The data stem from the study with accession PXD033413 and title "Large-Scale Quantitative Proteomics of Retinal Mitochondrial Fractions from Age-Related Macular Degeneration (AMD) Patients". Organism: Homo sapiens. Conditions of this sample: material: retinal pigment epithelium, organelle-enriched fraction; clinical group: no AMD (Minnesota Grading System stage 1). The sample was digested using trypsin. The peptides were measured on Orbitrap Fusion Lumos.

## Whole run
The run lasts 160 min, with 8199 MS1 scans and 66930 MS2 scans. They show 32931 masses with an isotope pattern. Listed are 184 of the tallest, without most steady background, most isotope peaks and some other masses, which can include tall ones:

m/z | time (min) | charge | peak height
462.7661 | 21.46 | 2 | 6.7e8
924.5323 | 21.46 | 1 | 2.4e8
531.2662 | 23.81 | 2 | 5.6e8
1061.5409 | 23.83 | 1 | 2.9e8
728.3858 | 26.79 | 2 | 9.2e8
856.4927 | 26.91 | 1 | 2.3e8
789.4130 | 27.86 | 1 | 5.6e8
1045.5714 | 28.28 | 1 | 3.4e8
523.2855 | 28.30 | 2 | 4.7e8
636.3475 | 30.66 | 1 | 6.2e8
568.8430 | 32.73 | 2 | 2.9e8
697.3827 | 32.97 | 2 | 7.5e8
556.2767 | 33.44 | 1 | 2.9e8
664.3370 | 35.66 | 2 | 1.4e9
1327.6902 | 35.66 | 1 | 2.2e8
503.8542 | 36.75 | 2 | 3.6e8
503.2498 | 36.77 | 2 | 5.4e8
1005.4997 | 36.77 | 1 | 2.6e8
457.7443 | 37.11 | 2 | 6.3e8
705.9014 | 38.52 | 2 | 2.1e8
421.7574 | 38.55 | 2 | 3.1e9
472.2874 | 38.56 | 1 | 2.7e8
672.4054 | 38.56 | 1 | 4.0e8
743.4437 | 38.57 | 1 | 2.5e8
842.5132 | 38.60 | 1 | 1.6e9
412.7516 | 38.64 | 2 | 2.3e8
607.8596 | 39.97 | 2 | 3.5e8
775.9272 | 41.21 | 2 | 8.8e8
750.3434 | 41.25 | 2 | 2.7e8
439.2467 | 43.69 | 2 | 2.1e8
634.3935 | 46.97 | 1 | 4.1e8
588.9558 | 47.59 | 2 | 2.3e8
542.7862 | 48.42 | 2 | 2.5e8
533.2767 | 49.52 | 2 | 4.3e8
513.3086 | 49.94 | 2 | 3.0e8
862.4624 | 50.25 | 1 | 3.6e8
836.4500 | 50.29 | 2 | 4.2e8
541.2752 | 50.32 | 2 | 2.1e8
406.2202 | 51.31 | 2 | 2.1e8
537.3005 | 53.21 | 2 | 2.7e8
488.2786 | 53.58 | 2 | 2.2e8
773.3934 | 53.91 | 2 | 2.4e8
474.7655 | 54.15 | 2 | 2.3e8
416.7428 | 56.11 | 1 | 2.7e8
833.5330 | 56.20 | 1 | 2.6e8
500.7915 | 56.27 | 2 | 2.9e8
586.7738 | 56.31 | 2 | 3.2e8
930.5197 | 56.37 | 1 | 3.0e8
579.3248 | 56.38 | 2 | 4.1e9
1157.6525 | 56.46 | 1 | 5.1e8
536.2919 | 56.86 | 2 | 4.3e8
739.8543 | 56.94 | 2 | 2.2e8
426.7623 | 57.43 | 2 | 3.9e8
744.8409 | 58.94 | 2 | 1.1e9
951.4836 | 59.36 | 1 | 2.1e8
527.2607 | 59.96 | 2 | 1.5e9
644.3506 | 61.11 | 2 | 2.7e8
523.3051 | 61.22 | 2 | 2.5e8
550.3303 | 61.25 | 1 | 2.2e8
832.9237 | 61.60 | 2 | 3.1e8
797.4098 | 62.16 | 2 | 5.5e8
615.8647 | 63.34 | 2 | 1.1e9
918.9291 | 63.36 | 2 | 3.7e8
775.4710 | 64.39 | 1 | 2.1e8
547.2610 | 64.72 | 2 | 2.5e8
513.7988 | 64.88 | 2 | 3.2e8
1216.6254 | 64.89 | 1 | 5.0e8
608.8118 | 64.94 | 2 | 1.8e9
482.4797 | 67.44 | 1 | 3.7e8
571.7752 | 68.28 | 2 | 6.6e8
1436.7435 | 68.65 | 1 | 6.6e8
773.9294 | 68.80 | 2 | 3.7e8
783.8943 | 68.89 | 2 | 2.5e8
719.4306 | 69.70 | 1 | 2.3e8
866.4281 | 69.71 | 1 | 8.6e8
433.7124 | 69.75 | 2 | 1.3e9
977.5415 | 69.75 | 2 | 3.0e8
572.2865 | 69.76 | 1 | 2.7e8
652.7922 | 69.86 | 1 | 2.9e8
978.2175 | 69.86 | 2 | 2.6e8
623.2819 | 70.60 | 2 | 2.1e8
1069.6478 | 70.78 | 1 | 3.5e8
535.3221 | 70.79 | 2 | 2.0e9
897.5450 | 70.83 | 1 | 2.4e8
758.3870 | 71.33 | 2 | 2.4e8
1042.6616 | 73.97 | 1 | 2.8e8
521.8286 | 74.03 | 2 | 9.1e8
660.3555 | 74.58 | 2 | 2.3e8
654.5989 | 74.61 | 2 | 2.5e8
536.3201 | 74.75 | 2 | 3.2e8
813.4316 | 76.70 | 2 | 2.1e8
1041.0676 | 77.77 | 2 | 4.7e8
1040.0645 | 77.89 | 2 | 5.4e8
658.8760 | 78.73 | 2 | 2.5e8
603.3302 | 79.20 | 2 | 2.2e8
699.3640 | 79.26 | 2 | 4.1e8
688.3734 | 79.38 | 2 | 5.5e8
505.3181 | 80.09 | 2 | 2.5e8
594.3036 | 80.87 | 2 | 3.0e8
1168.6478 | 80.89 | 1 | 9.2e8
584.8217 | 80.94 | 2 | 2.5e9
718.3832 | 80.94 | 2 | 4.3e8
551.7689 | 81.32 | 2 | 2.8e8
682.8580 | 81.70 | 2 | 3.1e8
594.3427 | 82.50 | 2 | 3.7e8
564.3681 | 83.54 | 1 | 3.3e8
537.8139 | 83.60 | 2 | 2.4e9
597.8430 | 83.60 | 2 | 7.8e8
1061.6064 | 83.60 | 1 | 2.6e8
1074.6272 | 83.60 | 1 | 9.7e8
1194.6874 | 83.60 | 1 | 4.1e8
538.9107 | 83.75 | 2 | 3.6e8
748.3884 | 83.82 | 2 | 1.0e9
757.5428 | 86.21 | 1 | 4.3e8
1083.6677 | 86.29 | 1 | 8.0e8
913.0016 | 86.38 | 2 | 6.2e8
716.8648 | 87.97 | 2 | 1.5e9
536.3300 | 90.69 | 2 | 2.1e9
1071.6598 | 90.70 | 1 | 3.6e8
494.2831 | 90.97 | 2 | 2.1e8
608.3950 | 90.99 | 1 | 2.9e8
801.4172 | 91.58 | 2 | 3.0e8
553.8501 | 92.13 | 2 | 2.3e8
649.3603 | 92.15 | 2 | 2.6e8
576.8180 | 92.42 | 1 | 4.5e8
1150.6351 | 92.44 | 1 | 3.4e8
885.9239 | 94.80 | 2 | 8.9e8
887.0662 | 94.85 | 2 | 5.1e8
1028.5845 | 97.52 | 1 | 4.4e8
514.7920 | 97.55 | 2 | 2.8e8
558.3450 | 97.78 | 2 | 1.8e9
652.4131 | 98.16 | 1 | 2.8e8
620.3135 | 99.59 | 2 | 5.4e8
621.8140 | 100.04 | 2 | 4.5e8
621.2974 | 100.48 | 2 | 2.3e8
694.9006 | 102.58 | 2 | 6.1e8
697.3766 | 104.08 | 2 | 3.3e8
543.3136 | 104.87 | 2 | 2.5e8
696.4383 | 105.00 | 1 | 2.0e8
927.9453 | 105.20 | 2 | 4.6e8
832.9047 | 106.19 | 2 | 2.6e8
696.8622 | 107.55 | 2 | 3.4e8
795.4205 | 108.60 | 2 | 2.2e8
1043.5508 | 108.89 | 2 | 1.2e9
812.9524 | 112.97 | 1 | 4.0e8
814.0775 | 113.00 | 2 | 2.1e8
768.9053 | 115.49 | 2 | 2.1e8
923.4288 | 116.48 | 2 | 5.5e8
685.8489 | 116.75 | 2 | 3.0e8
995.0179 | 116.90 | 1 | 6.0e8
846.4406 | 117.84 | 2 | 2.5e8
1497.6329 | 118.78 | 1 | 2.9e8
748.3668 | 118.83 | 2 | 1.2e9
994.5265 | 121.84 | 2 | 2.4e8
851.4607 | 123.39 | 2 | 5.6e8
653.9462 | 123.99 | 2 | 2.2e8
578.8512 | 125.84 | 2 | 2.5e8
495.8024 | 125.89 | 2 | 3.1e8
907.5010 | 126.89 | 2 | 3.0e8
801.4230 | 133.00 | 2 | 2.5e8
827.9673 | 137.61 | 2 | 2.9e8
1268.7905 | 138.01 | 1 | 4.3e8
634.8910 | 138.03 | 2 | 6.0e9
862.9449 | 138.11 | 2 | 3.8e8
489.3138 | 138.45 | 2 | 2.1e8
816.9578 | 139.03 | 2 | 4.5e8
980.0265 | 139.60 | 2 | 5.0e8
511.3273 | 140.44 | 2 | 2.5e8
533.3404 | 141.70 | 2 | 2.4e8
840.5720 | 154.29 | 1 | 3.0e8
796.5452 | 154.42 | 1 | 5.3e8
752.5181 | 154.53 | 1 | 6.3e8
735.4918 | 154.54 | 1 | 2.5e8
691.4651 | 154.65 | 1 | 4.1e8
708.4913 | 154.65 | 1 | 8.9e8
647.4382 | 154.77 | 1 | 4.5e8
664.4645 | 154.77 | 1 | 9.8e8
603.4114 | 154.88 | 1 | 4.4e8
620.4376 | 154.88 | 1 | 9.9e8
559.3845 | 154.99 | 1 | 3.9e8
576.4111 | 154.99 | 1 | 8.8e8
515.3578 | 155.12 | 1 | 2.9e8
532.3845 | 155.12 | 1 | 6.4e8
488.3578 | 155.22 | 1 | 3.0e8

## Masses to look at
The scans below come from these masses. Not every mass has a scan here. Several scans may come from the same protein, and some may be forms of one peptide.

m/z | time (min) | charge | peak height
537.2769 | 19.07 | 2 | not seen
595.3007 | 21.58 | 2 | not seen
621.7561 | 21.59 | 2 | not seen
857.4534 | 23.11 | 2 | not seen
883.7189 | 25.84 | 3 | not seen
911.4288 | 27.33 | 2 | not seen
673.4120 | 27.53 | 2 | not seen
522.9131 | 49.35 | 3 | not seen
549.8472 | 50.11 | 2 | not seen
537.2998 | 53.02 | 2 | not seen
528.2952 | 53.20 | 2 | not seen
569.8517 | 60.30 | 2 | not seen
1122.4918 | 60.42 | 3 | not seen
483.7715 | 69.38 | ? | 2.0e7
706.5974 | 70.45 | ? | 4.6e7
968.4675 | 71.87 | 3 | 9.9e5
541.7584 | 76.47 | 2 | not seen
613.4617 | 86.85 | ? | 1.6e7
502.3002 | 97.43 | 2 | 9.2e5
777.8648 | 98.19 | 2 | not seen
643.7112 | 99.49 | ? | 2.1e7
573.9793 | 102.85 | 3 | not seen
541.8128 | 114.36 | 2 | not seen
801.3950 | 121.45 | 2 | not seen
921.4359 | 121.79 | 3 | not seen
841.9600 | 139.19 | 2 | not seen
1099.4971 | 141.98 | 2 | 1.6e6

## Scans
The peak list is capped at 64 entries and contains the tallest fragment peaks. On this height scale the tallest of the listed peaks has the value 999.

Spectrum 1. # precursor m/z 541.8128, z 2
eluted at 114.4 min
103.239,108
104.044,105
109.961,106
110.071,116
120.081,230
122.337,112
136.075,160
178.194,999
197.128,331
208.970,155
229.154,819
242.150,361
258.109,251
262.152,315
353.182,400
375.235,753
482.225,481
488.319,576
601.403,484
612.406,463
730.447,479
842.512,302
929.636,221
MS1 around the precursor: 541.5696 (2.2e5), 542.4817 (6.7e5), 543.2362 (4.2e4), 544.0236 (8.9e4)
Peak labels:
y2	262.152
y3	375.235
y4	488.319
y5	601.403
y6	730.447
b3	353.182
b4	482.225
a2	197.128
int IQ	242.150
int QE	258.109
Proposed peptide: [Gln->pyro-Glu]-QIQELIISR
Confidence: secure, 99%

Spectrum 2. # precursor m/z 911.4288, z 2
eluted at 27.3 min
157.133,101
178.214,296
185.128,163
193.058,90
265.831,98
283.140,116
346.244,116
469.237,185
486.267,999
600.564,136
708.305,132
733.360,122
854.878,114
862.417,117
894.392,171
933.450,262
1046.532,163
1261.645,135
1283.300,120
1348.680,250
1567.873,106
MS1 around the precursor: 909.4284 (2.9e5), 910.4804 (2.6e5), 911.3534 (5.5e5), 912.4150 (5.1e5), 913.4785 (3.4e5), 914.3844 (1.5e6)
Peak labels:
y3	346.244
y6	733.360
y7	862.417
y8	933.450
y9	1046.532
y11	1261.645
y12	1348.680
y15^2+	854.878
b2	185.128
a2	157.133
Proposed peptide: IAEC[Carbamidomethyl]SSQLAEEEEKAK
Confidence: secure, 99%

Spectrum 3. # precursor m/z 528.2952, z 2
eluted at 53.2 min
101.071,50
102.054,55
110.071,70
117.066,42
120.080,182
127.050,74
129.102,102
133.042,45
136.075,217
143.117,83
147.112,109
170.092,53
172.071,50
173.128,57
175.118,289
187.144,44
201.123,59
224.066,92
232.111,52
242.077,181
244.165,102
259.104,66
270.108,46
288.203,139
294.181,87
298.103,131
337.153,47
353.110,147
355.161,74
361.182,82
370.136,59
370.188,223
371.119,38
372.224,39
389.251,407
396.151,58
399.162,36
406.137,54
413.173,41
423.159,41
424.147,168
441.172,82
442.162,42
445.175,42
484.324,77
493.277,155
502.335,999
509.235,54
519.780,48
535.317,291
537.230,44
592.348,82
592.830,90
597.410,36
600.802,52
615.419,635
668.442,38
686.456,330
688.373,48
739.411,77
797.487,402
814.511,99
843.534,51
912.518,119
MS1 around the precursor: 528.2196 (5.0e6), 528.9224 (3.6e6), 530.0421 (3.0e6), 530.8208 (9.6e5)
Peak labels:
y1	175.118
y2	288.203
y3	389.251
y4	502.335
y5	615.419
y6	686.456
y7	814.511
b2	127.050
b3	242.077
b4	370.136
b5	441.172
y3-NH3	372.224
y4-H2O	484.324
y5-H2O	597.410
y6-H2O	668.442
y7-NH3	797.487
y8-NH3	912.518
b3-H2O	224.066
b4-NH3	353.110
b5-H2O	423.159
b5-NH3	424.147
b6-NH3	537.230
parent-NH3^2+	519.780
Imm-Q	101.071
Proposed peptide: GS[Dehydrated]DQAIITLR
Confidence: favoured, 75%
Next best: GSD[Dehydrated]QAIITLR (outside chance, 15%)

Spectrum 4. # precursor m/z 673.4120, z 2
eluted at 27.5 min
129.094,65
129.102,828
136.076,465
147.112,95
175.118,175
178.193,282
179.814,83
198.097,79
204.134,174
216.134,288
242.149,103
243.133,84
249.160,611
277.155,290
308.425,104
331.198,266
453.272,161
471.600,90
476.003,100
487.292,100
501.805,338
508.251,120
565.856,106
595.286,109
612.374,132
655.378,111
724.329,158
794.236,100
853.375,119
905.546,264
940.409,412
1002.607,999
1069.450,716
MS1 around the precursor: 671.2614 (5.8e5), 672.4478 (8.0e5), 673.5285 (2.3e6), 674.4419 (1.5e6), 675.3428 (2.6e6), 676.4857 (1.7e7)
Peak labels:
y1	147.112
y3	331.198
y6	612.374
y9	905.546
y9^2+	453.272
y10	1002.607
y10^2+	501.805
y11^2+	565.856
b2	216.134
y1-H2O	129.102
Proposed peptide: SKKPPPVPALPSK
Confidence: secure, 99%

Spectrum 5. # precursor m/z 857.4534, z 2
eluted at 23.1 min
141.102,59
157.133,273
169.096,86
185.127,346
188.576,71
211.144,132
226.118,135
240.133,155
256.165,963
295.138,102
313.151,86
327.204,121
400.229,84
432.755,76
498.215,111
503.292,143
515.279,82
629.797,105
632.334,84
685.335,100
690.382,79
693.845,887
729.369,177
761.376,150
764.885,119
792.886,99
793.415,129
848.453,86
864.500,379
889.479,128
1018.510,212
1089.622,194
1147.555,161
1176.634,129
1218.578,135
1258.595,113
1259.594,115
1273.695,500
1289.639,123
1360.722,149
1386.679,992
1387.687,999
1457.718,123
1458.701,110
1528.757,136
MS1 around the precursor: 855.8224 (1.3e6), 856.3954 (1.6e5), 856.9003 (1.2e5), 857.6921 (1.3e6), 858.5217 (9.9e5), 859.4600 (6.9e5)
Peak labels:
y4	400.229
y9	864.500
y9^2+	432.755
y12	1089.622
y13	1176.634
y14	1273.695
y15	1360.722
y17^2+	793.415
b3	226.118
parent-H2O^2+	848.453
Proposed peptide: AGPQSPSPGAPPAAKPARG
Confidence: probable, 90%
Probably co-isolated: ALAAPAAEEKEEAREK/2 at m/z 856.94, with b2 185.127, b3 256.165, y4 503.292, y5 632.334, y6 761.376, y8 1018.510, y9 1147.555, y12 1386.679, y13 1457.718, y14 1528.757

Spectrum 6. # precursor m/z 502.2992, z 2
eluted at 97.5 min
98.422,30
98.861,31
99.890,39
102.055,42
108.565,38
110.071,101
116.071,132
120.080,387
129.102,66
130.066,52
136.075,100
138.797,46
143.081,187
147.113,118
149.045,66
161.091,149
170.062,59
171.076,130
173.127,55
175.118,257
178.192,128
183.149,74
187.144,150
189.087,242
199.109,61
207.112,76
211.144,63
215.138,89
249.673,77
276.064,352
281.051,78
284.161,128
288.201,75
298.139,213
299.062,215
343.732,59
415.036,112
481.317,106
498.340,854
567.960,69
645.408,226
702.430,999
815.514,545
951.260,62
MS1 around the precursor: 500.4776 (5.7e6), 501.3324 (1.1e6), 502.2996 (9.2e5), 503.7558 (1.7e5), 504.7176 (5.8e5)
Peak labels:
y1	175.118
y2	288.201
y4	498.340
y4^2+	249.673
y5	645.408
y6	702.430
y7	815.514
b2	189.087
y4-NH3	481.317
b2-H2O	171.076
b3-H2O	284.161
a2	161.091
int PL-CO	183.149
int TL-CO	187.144
int PL	211.144
int TL	215.138
Imm-F	120.080
Proposed peptide: STLGFPLIR
Confidence: secure, 99%

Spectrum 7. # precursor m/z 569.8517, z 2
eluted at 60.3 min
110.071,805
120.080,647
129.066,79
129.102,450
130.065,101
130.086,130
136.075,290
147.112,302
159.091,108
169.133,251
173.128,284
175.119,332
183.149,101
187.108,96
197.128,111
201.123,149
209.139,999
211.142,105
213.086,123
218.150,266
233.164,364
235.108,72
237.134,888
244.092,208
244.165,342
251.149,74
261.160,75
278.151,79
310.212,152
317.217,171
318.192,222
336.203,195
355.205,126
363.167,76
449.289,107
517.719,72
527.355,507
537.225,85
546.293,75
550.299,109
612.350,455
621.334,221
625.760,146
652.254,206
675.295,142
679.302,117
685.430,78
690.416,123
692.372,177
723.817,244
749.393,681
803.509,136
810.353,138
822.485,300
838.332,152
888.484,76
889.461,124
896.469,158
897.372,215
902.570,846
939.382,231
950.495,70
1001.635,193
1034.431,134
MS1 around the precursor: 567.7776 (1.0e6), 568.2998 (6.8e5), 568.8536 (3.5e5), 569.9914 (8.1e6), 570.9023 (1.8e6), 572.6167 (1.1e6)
Peak labels:
y1	147.112
y2	218.150
y3	317.217
y5	527.355
y6	690.416
y7	803.509
y8	902.570
y9	1001.635
b2	237.134
b3	336.203
b4	449.289
b5	612.350
b6^2+	355.205
b7	822.485
y1-H2O	129.102
y1-NH3	130.086
y2-NH3	201.123
b3-H2O	318.192
a2	209.139
int PL-CO	183.149
int PL	211.142
int PLV	310.212
Imm-H	110.071
Imm-Y	136.075
Proposed peptide: HVVLYPLVAK
Confidence: secure, 99%

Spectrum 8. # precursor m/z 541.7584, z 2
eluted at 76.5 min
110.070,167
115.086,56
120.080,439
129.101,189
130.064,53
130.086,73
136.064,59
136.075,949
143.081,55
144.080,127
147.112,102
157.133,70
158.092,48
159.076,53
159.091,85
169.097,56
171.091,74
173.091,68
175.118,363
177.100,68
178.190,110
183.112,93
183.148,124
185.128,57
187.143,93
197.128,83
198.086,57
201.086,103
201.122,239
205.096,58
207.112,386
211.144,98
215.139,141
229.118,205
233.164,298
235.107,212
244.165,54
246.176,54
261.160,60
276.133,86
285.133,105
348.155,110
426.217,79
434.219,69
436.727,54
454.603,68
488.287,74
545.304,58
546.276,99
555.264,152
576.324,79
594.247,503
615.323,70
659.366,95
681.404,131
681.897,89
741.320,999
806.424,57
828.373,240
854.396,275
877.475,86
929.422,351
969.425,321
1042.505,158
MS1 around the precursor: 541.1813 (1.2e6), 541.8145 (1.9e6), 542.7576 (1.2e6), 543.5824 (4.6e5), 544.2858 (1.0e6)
Peak labels:
y1	175.118
y3	434.219
y4	594.247
y5	741.320
y6	854.396
y7	969.425
b2	229.118
y1-NH3	158.092
a2	201.122
Imm-F	120.080
Proposed peptide: LDIFC[Carbamidomethyl]C[Carbamidomethyl]VR
Confidence: secure, 99%
Probably co-isolated: YAAEFLTSWENHR/3 at m/z 541.92, with b2 235.107, y3 426.217, y4 555.264, y6 828.373, y7 929.422, y8 1042.505

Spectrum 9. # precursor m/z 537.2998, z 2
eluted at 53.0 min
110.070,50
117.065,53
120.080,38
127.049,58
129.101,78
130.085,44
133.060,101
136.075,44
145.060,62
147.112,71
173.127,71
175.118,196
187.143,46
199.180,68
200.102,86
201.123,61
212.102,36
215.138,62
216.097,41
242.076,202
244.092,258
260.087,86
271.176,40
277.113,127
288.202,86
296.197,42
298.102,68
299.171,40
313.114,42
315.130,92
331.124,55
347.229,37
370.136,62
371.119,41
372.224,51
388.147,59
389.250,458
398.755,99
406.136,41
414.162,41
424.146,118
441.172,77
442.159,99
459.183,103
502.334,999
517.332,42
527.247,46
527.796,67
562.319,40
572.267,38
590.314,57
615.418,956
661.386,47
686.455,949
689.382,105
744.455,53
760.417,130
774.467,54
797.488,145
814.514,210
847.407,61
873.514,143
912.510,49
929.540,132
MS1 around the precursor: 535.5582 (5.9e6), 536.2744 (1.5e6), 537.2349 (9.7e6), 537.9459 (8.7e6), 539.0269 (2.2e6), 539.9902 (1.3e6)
Peak labels:
y1	175.118
y2	288.202
y3	389.250
y4	502.334
y5	615.418
y6	686.455
y7	814.514
y8	929.540
b2	145.060
b3	260.087
b4	388.147
b5	459.183
b6	572.267
y2-NH3	271.176
y3-NH3	372.224
y7-NH3	797.488
y7-H2O^2+	398.755
y8-NH3	912.510
b2-H2O	127.049
b3-H2O	242.076
b4-H2O	370.136
b4-NH3	371.119
b5-H2O	441.172
b5-NH3	442.159
a2	117.065
int IT-CO	187.143
int QA	200.102
int IT	215.138
int DQ-CO	216.097
int DQ	244.092
int SDQ-H2O	313.114
int DQA	315.130
int SDQ	331.124
Proposed peptide: GSDQAIITLR
Confidence: secure, 99%

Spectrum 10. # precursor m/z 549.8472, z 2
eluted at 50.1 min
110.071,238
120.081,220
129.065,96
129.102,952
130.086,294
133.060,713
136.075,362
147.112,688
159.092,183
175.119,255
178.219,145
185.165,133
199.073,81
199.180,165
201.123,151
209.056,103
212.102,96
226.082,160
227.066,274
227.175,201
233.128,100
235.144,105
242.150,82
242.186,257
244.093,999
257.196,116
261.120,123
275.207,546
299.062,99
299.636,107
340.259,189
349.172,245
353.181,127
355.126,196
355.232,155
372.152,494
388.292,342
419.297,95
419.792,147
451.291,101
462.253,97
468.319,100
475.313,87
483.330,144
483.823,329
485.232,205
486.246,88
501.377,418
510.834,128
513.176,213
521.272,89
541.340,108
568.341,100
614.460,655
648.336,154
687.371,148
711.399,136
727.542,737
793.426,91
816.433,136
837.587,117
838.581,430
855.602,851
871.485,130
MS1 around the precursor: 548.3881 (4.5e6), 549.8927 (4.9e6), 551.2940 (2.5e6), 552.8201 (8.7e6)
Peak labels:
y1	147.112
y2	275.207
y3	388.292
y4	501.377
y5	614.460
y6	727.542
y7	855.602
b2	244.093
b3	372.152
b4	485.232
b6	711.399
y1-H2O	129.102
y1-NH3	130.086
y2-H2O	257.196
y7-NH3	838.581
y7-NH3^2+	419.792
y8-NH3^2+	483.823
b2-H2O	226.082
b2-NH3	227.066
b3-NH3	355.126
parent-NH3^2+	541.340
int LL-CO	199.180
int LL	227.175
int QL	242.150
int LK	242.186
int LLL	340.259
int QLL	355.232
int QLLL	468.319
Proposed peptide: DQQLLLLKK
Confidence: secure, 99%
Probably co-isolated: MHEDINEEWISDK/3 at m/z 549.24, with y3 349.172, y4 462.253, b4 513.176, y5 648.336

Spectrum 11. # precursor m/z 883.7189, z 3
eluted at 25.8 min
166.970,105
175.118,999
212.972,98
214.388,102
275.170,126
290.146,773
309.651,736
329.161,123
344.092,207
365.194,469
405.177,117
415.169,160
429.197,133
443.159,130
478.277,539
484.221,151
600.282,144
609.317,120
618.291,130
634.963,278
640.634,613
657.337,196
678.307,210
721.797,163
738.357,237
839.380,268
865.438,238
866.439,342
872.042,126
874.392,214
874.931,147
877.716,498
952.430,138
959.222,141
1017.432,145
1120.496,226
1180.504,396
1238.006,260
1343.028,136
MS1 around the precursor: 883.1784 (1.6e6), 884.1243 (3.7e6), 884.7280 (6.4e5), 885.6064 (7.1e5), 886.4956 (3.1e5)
Peak labels:
y1	175.118
y2	290.146
y3	405.177
y5	618.291
y5^2+	309.651
y8^2+	484.221
y11^2+	678.307
b3	344.092
b4	443.159
b21^2+	1180.504
b22^2+	1238.006
y5-H2O	600.282
parent-H2O^3+	877.716
Proposed peptide: C[Pyro-carbamidomethyl]EAVTADSRPHSPQYPHDGRDDR
Confidence: uncertain, 40%
Next best: none of these (uncertain, 60%)

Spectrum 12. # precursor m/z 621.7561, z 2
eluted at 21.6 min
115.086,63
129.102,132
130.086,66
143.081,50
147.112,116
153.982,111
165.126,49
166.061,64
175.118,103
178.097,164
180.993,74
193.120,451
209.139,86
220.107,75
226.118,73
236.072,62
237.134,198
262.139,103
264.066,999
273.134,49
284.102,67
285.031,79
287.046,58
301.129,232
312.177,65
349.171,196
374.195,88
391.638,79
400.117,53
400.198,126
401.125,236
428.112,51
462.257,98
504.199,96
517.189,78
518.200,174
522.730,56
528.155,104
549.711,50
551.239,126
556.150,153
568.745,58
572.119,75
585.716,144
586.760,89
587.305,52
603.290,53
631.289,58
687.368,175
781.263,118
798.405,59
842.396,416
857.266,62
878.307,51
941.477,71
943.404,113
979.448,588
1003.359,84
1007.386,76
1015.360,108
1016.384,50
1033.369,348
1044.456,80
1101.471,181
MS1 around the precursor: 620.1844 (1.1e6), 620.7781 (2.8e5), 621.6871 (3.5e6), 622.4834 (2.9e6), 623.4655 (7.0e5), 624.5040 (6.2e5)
Peak labels:
y1	147.112
y2	262.139
y3	349.171
y4	462.257
y6	687.368
b2	237.134
b3	374.195
b4	556.150
b6	781.263
y1-H2O	129.102
y1-NH3	130.086
a2	209.139
a4	528.155
Proposed peptide: VHHEPQLSDK and an iron(III) ion in place of three protons (+52.911 Da), position not fixed by the fragments
Confidence: probable, 90%

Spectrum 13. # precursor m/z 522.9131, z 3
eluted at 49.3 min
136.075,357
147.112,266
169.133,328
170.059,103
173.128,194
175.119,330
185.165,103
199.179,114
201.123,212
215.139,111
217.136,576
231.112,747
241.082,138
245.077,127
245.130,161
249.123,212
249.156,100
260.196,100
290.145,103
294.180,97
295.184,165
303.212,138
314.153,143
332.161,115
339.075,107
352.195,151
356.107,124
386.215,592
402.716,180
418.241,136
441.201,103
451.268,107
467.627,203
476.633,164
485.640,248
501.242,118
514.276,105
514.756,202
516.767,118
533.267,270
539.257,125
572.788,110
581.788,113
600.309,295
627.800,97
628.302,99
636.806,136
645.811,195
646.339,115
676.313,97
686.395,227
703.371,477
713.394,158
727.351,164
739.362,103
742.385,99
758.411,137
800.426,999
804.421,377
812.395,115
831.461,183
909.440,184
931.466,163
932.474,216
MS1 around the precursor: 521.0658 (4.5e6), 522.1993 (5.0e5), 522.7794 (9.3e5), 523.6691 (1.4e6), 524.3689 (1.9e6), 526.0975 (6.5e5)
Peak labels:
y1	147.112
y2	303.212
y3	418.241
y4	533.267
y6	703.371
y6^2+	352.195
y7	804.421
y7^2+	402.716
y9^2+	516.767
y11^2+	645.811
y11-H2O^2+	636.806
a2	249.123
Proposed peptide: EFEEDLTGIDDRK
Confidence: secure, 99%
Probably co-isolated: IMSIVDPNR/2 at m/z 522.78, with y1 175.119, b2 245.130, b3 332.161, y3 386.215, y4 501.242, y5 600.309, y6 713.394, y7 800.426, y8 931.466

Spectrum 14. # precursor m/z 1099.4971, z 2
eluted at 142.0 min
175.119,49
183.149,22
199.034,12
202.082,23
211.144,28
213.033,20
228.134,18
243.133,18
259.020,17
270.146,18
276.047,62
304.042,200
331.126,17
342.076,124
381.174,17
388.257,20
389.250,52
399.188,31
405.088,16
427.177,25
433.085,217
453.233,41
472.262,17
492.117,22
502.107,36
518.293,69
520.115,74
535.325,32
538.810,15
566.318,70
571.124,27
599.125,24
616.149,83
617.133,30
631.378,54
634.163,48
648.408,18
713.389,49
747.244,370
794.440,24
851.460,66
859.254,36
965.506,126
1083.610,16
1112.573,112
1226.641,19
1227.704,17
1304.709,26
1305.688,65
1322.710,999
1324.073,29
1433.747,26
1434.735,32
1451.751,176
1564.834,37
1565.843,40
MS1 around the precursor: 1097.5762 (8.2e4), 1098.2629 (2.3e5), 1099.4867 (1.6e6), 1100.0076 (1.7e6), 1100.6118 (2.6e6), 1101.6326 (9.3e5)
Peak labels:
y1	175.119
y3	389.250
y4	518.293
y5	631.378
y6	794.440
y7	851.460
y8	965.506
y9	1112.573
y11	1322.710
y12	1451.751
y13	1564.834
b2	304.042
b3	433.085
b4	520.115
b5	634.163
b6	747.244
y11-H2O	1304.709
y11-NH3	1305.688
y12-H2O	1433.747
y12-NH3	1434.735
b4-H2O	502.107
b5-H2O	616.149
b5-NH3	617.133
b7-NH3	859.254
a2	276.047
a3	405.088
a4	492.117
int PL-CO	183.149
int SN	202.082
int PL	211.144
int NL	228.134
int LE	243.133
int ESN	331.126
y13 13C	1565.843
Proposed peptide: C[Pyro-carbamidomethyl]C[Carbamidomethyl]ESNLEPLFNGYIETLR
Confidence: probable, 90%

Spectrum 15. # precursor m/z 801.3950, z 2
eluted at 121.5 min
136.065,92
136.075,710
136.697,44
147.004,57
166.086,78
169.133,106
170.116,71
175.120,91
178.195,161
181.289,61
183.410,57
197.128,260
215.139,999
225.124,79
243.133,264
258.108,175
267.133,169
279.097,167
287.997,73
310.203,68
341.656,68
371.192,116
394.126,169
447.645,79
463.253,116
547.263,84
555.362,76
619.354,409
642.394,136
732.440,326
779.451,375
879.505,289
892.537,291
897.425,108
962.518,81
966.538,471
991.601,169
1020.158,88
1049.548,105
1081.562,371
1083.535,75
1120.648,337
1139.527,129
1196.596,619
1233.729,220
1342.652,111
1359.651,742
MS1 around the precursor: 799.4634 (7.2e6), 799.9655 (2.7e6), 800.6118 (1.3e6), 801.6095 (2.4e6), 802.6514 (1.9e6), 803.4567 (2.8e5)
Peak labels:
y1	166.086
y2	267.133
y4	463.253
y5	619.354
y6	732.440
y7	879.505
y8	966.538
y9	1081.562
y10	1196.596
y11	1359.651
b2	243.133
b9	1139.527
b2-H2O	225.124
a2	215.139
int PV-CO	169.133
int PV	197.128
int YD	279.097
int YDD	394.126
Imm-Y	136.075
Proposed peptide: EIYDDSFIRPVTF
Confidence: secure, 99%

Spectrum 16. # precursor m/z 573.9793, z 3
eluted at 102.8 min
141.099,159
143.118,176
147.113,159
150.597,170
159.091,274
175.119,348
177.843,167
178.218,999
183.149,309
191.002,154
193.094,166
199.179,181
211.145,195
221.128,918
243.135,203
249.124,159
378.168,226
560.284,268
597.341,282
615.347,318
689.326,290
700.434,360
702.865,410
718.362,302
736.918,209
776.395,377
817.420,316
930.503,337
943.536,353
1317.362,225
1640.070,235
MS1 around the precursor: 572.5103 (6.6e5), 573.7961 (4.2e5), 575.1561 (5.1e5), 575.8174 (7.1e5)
Peak labels:
y1	175.119
y5	560.284
y6	689.326
y7	817.420
y8	930.503
y11^2+	615.347
b2	249.124
b3	378.168
a2	221.128
Proposed peptide: TFELISVIKEEAANR
Confidence: secure, 99%

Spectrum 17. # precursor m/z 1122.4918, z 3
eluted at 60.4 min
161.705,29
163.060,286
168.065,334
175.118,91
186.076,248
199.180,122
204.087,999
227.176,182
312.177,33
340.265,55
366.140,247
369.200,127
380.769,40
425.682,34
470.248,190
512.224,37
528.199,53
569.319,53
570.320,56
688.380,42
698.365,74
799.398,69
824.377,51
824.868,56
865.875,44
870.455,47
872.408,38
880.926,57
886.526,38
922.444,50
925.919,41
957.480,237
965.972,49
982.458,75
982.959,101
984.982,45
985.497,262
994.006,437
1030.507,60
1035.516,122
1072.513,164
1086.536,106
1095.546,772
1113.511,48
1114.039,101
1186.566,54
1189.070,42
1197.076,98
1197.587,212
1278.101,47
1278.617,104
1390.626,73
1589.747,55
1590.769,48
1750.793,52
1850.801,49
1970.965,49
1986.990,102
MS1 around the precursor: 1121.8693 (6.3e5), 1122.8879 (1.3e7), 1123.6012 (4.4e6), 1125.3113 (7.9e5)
Peak labels:
y1	175.118
y2	312.177
y3	369.200
y4	470.248
y5	569.319
y6	698.365
y7	799.398
y8	870.455
y9	957.480
y10	1072.513
y11	1186.566
y15^2+	824.377
y16^2+	880.926
b2	227.176
b3	340.265
b6	688.380
b9	1030.507
y16-NH3^2+	872.408
a2	199.180
oxonium HexNAc-2H2O	168.065
oxonium HexNAc-H2O	186.076
oxonium HexNAc	204.087
oxonium HexHexNAc	366.140
oxonium Hex2HexNAc	528.199
Y0^2+	994.006
Y1^2+	1095.546
Y2^2+	1197.076
Y3^2+	1278.101
Y0	1986.990
Y2^2+ 13C	1197.587
Proposed peptide: ILLTC[Carbamidomethyl]SLN[Glycan:HexNAc2Hex6]DSATEVTGHR
Confidence: probable, 90%

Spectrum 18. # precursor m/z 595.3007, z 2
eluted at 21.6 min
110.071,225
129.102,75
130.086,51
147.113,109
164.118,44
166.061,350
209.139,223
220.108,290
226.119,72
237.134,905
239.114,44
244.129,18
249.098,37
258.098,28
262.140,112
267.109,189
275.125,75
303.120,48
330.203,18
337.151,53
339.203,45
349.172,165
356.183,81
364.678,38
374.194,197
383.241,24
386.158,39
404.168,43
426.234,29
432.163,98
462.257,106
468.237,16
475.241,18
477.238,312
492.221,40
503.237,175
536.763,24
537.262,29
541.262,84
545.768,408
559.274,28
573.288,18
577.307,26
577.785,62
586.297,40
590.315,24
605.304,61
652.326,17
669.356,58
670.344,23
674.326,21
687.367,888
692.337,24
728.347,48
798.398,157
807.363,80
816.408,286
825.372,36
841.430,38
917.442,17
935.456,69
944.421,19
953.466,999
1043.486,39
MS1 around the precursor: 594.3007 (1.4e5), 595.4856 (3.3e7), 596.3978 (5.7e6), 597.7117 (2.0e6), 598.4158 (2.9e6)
Relative to scan 12, the neutral mass is about 52.91 Da lighter. The peaks in common include that scan's b2, b3, y1, y2, y3, y4 and y6. Moved by the same mass: scan 12's b4 to 503.237, b6 to 728.347.
Peak labels:
y1	147.113
y2	262.140
y3	349.172
y4	462.257
y5	590.315
y6	687.367
y7	816.408
y8	953.466
y8^2+	477.238
y9^2+	545.768
b2	237.134
b3	374.194
b4	503.237
b6	728.347
b6^2+	364.678
b7	841.430
b9	1043.486
y1-H2O	129.102
y1-NH3	130.086
y2-H2O	244.129
y5-NH3	573.288
y6-H2O	669.356
y6-NH3	670.344
y7-H2O	798.398
y8-H2O	935.456
y8-H2O^2+	468.237
y9-H2O^2+	536.763
b3-H2O	356.183
a2	209.139
a4	475.241
parent-H2O^2+	586.297
int PQ	226.119
int HE-CO	239.114
int HE-H2O	249.098
int HE	267.109
int HH	275.125
int PQL	339.203
int HHE-H2O	386.158
int HHE	404.168
int PQLS	426.234
int HEPQ	492.221
int PQLSD	541.262
Imm-H	110.071
y9-H2O^2+ 13C	537.262
Proposed peptide: VHHEPQLSDK
Confidence: secure, 99%

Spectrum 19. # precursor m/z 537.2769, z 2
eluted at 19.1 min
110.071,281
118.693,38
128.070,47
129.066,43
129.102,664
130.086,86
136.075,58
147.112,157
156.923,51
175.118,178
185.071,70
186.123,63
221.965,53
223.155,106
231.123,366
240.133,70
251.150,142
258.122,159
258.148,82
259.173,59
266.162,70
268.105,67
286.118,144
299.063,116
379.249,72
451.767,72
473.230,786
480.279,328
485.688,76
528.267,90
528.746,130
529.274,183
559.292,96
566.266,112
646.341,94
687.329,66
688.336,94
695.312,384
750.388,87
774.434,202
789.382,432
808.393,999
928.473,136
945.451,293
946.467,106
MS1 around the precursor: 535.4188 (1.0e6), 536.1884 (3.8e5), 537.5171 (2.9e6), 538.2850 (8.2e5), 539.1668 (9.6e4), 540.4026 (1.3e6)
Peak labels:
y1	175.118
y4	566.266
y5	695.312
y6	808.393
y7	945.451
y7^2+	473.230
b2	266.162
b3	379.249
parent-H2O^2+	528.267
int HL-CO	223.155
int HL	251.150
Imm-H	110.071
Imm-Y	136.075
Proposed peptide: KHLENNYR
Confidence: secure, 99%

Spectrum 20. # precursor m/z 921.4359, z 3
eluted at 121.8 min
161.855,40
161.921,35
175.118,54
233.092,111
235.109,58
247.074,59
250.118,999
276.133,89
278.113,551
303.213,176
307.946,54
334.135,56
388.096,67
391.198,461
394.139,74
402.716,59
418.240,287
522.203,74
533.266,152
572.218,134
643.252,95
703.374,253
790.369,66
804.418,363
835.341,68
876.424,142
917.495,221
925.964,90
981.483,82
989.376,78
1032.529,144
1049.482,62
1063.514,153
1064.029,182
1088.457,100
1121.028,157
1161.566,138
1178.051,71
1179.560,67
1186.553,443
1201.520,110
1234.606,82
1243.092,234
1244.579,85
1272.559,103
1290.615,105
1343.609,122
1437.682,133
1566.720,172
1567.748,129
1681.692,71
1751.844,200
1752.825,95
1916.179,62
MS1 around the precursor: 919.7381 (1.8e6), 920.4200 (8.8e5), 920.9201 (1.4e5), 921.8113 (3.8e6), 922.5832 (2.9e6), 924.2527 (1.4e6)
Against scan 13, this peptide measures about 1195.57 Da heavier. Recurring here: scan 13's y2, y3, y4, y6, y7 and y7^2+.
Peak labels:
y2	303.213
y3	418.240
y4	533.266
y6	703.374
y7	804.418
y7^2+	402.716
y8	917.495
y9	1032.529
y10	1161.566
y11	1290.615
y12	1437.682
y13	1566.720
y15	1751.844
y15^2+	876.424
y16^2+	925.964
y18^2+	1063.514
y19^2+	1121.028
y20^2+	1186.553
y21^2+	1243.092
b2	278.113
b3	391.198
y17-NH3^2+	981.483
y20-NH3^2+	1178.051
b10-NH3	1179.560
a2	250.118
int MD	247.074
int FQ	276.133
int MDFQ	522.203
Proposed peptide: NYIMDFQVGKEFEEDLTGIDDRK
Confidence: secure, 99%

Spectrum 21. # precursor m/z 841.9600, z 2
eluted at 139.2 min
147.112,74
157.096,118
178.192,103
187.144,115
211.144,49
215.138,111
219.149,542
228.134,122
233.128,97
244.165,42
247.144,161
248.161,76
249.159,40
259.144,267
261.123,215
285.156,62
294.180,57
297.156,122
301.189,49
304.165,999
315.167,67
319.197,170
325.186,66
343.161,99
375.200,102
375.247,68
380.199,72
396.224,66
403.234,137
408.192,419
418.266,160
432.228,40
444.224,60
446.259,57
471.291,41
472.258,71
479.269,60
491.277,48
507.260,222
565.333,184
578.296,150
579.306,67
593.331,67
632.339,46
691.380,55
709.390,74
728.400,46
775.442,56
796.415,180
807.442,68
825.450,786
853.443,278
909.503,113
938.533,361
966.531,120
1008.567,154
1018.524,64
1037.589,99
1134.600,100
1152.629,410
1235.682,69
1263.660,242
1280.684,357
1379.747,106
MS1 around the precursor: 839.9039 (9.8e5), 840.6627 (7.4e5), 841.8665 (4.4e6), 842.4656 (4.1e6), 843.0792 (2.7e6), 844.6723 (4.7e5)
Peak labels:
y1	147.112
y2	248.161
y3	319.197
y4	418.266
y5	565.333
y6	728.400
y7	825.450
y8	938.533
y10	1152.629
y11	1280.684
y12	1379.747
b2	157.096
b3	304.165
b4	403.234
y3-H2O	301.189
y7-H2O	807.442
y11-NH3	1263.660
y11-NH3^2+	632.339
int LP	211.144
int VF-CO	219.149
int VQ	228.134
int PY-CO	233.128
int VF	247.144
int PY	261.123
int VQS[Formyl]	343.161
int FVQ	375.200
int PYF	408.192
int PYFV	507.260
int PYFVA	578.296
Proposed peptide: GVFVQS[Formyl]VLPYFVATK
Confidence: probable, 90%

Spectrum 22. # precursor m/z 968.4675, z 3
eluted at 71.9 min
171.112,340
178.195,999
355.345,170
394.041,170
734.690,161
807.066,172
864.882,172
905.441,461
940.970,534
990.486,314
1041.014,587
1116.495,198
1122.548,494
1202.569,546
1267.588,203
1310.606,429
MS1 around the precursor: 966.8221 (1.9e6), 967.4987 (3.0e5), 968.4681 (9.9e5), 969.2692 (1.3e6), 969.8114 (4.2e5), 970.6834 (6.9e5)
Peak labels:
y15^2+	905.441
y16^2+	940.970
y17^2+	990.486
y18^2+	1041.014
y19^2+	1122.548
y20^2+	1202.569
y22^2+	1310.606
b2	171.112
Proposed peptide: VALSEC[Carbamidomethyl]YTVASVAEMPQNYRPHPQR
Confidence: probable, 90%

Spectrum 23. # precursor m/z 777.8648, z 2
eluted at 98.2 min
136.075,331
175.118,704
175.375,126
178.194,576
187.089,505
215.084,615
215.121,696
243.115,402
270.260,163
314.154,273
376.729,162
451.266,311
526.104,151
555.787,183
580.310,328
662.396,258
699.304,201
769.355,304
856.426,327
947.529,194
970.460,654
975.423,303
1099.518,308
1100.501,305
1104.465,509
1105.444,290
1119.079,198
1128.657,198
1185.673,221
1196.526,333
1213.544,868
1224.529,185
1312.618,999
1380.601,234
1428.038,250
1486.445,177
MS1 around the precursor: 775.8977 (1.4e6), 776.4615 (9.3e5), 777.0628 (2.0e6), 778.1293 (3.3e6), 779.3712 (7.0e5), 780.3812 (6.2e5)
Peak labels: -
Proposed peptide: unassigned

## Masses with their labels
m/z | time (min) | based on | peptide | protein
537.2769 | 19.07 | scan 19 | KHLENNYR | LPGAT1
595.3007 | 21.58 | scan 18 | VHHEPQLSDK | CALU
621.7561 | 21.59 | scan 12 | VHHEPQLSDK plus an iron(III) ion in place of three protons (+52.911 Da), site not determined | CALU
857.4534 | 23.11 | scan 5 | AGPQSPSPGAPPAAKPARG | TSPAN10
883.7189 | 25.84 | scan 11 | C[Pyro-carbamidomethyl]EAVTADSRPHSPQYPHDGRDDR (only a guess) | TYRP1, if the peptide is right
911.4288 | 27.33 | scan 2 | IAEC[Carbamidomethyl]SSQLAEEEEKAK | MYH10
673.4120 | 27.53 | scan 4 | SKKPPPVPALPSK | TRIM25
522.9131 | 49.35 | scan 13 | EFEEDLTGIDDRK | RBP1
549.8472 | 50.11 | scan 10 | DQQLLLLKK | LPGAT1
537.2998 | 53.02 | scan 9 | GSDQAIITLR | BSG
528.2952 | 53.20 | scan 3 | GS[Dehydrated]DQAIITLR (site uncertain) | BSG
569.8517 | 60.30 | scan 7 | HVVLYPLVAK | AIP
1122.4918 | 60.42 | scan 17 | ILLTC[Carbamidomethyl]SLN[Glycan:HexNAc2Hex6]DSATEVTGHR | BSG
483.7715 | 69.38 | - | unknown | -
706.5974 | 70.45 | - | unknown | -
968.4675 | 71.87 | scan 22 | VALSEC[Carbamidomethyl]YTVASVAEMPQNYRPHPQR | TRIM25
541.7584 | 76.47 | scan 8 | LDIFC[Carbamidomethyl]C[Carbamidomethyl]VR | NPC1
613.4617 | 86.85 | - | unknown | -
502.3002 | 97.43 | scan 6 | STLGFPLIR | VPS13D
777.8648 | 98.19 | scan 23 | unknown | -
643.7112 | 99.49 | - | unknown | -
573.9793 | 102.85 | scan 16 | TFELISVIKEEAANR | PTPRZ1
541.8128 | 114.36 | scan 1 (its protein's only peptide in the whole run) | [Gln->pyro-Glu]-QIQELIISR | DSTYK (rests on one peptide)
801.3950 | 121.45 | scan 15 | EIYDDSFIRPVTF | UGGT1
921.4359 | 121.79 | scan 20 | NYIMDFQVGKEFEEDLTGIDDRK | RBP1
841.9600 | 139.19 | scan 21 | GVFVQS[Formyl]VLPYFVATK | HSD17B12
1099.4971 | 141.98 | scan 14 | C[Pyro-carbamidomethyl]C[Carbamidomethyl]ESNLEPLFNGYIETLR | -

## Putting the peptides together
- Scans 3, 9 and 17: 2 peptides of Basigin (BSG, P35613). These scans cover residues 153-170 and 308-317 of its 385 residues.
- Scans 4 and 22: 2 peptides of E3 ubiquitin/ISG15 ligase TRIM25 (TRIM25, Q14258). These scans cover residues 390-402 and 470-494 of its 630 residues.
- Scans 10 and 19: 2 peptides of Acyl-CoA:lysophosphatidylglycerol acyltransferase 1 (LPGAT1, Q92604). These scans cover residues 157-172 of its 370 residues.
- Scans 13 and 20: 2 peptides of Retinol-binding protein 1 (RBP1, P09455). These scans cover residues 60-82 of its 135 residues.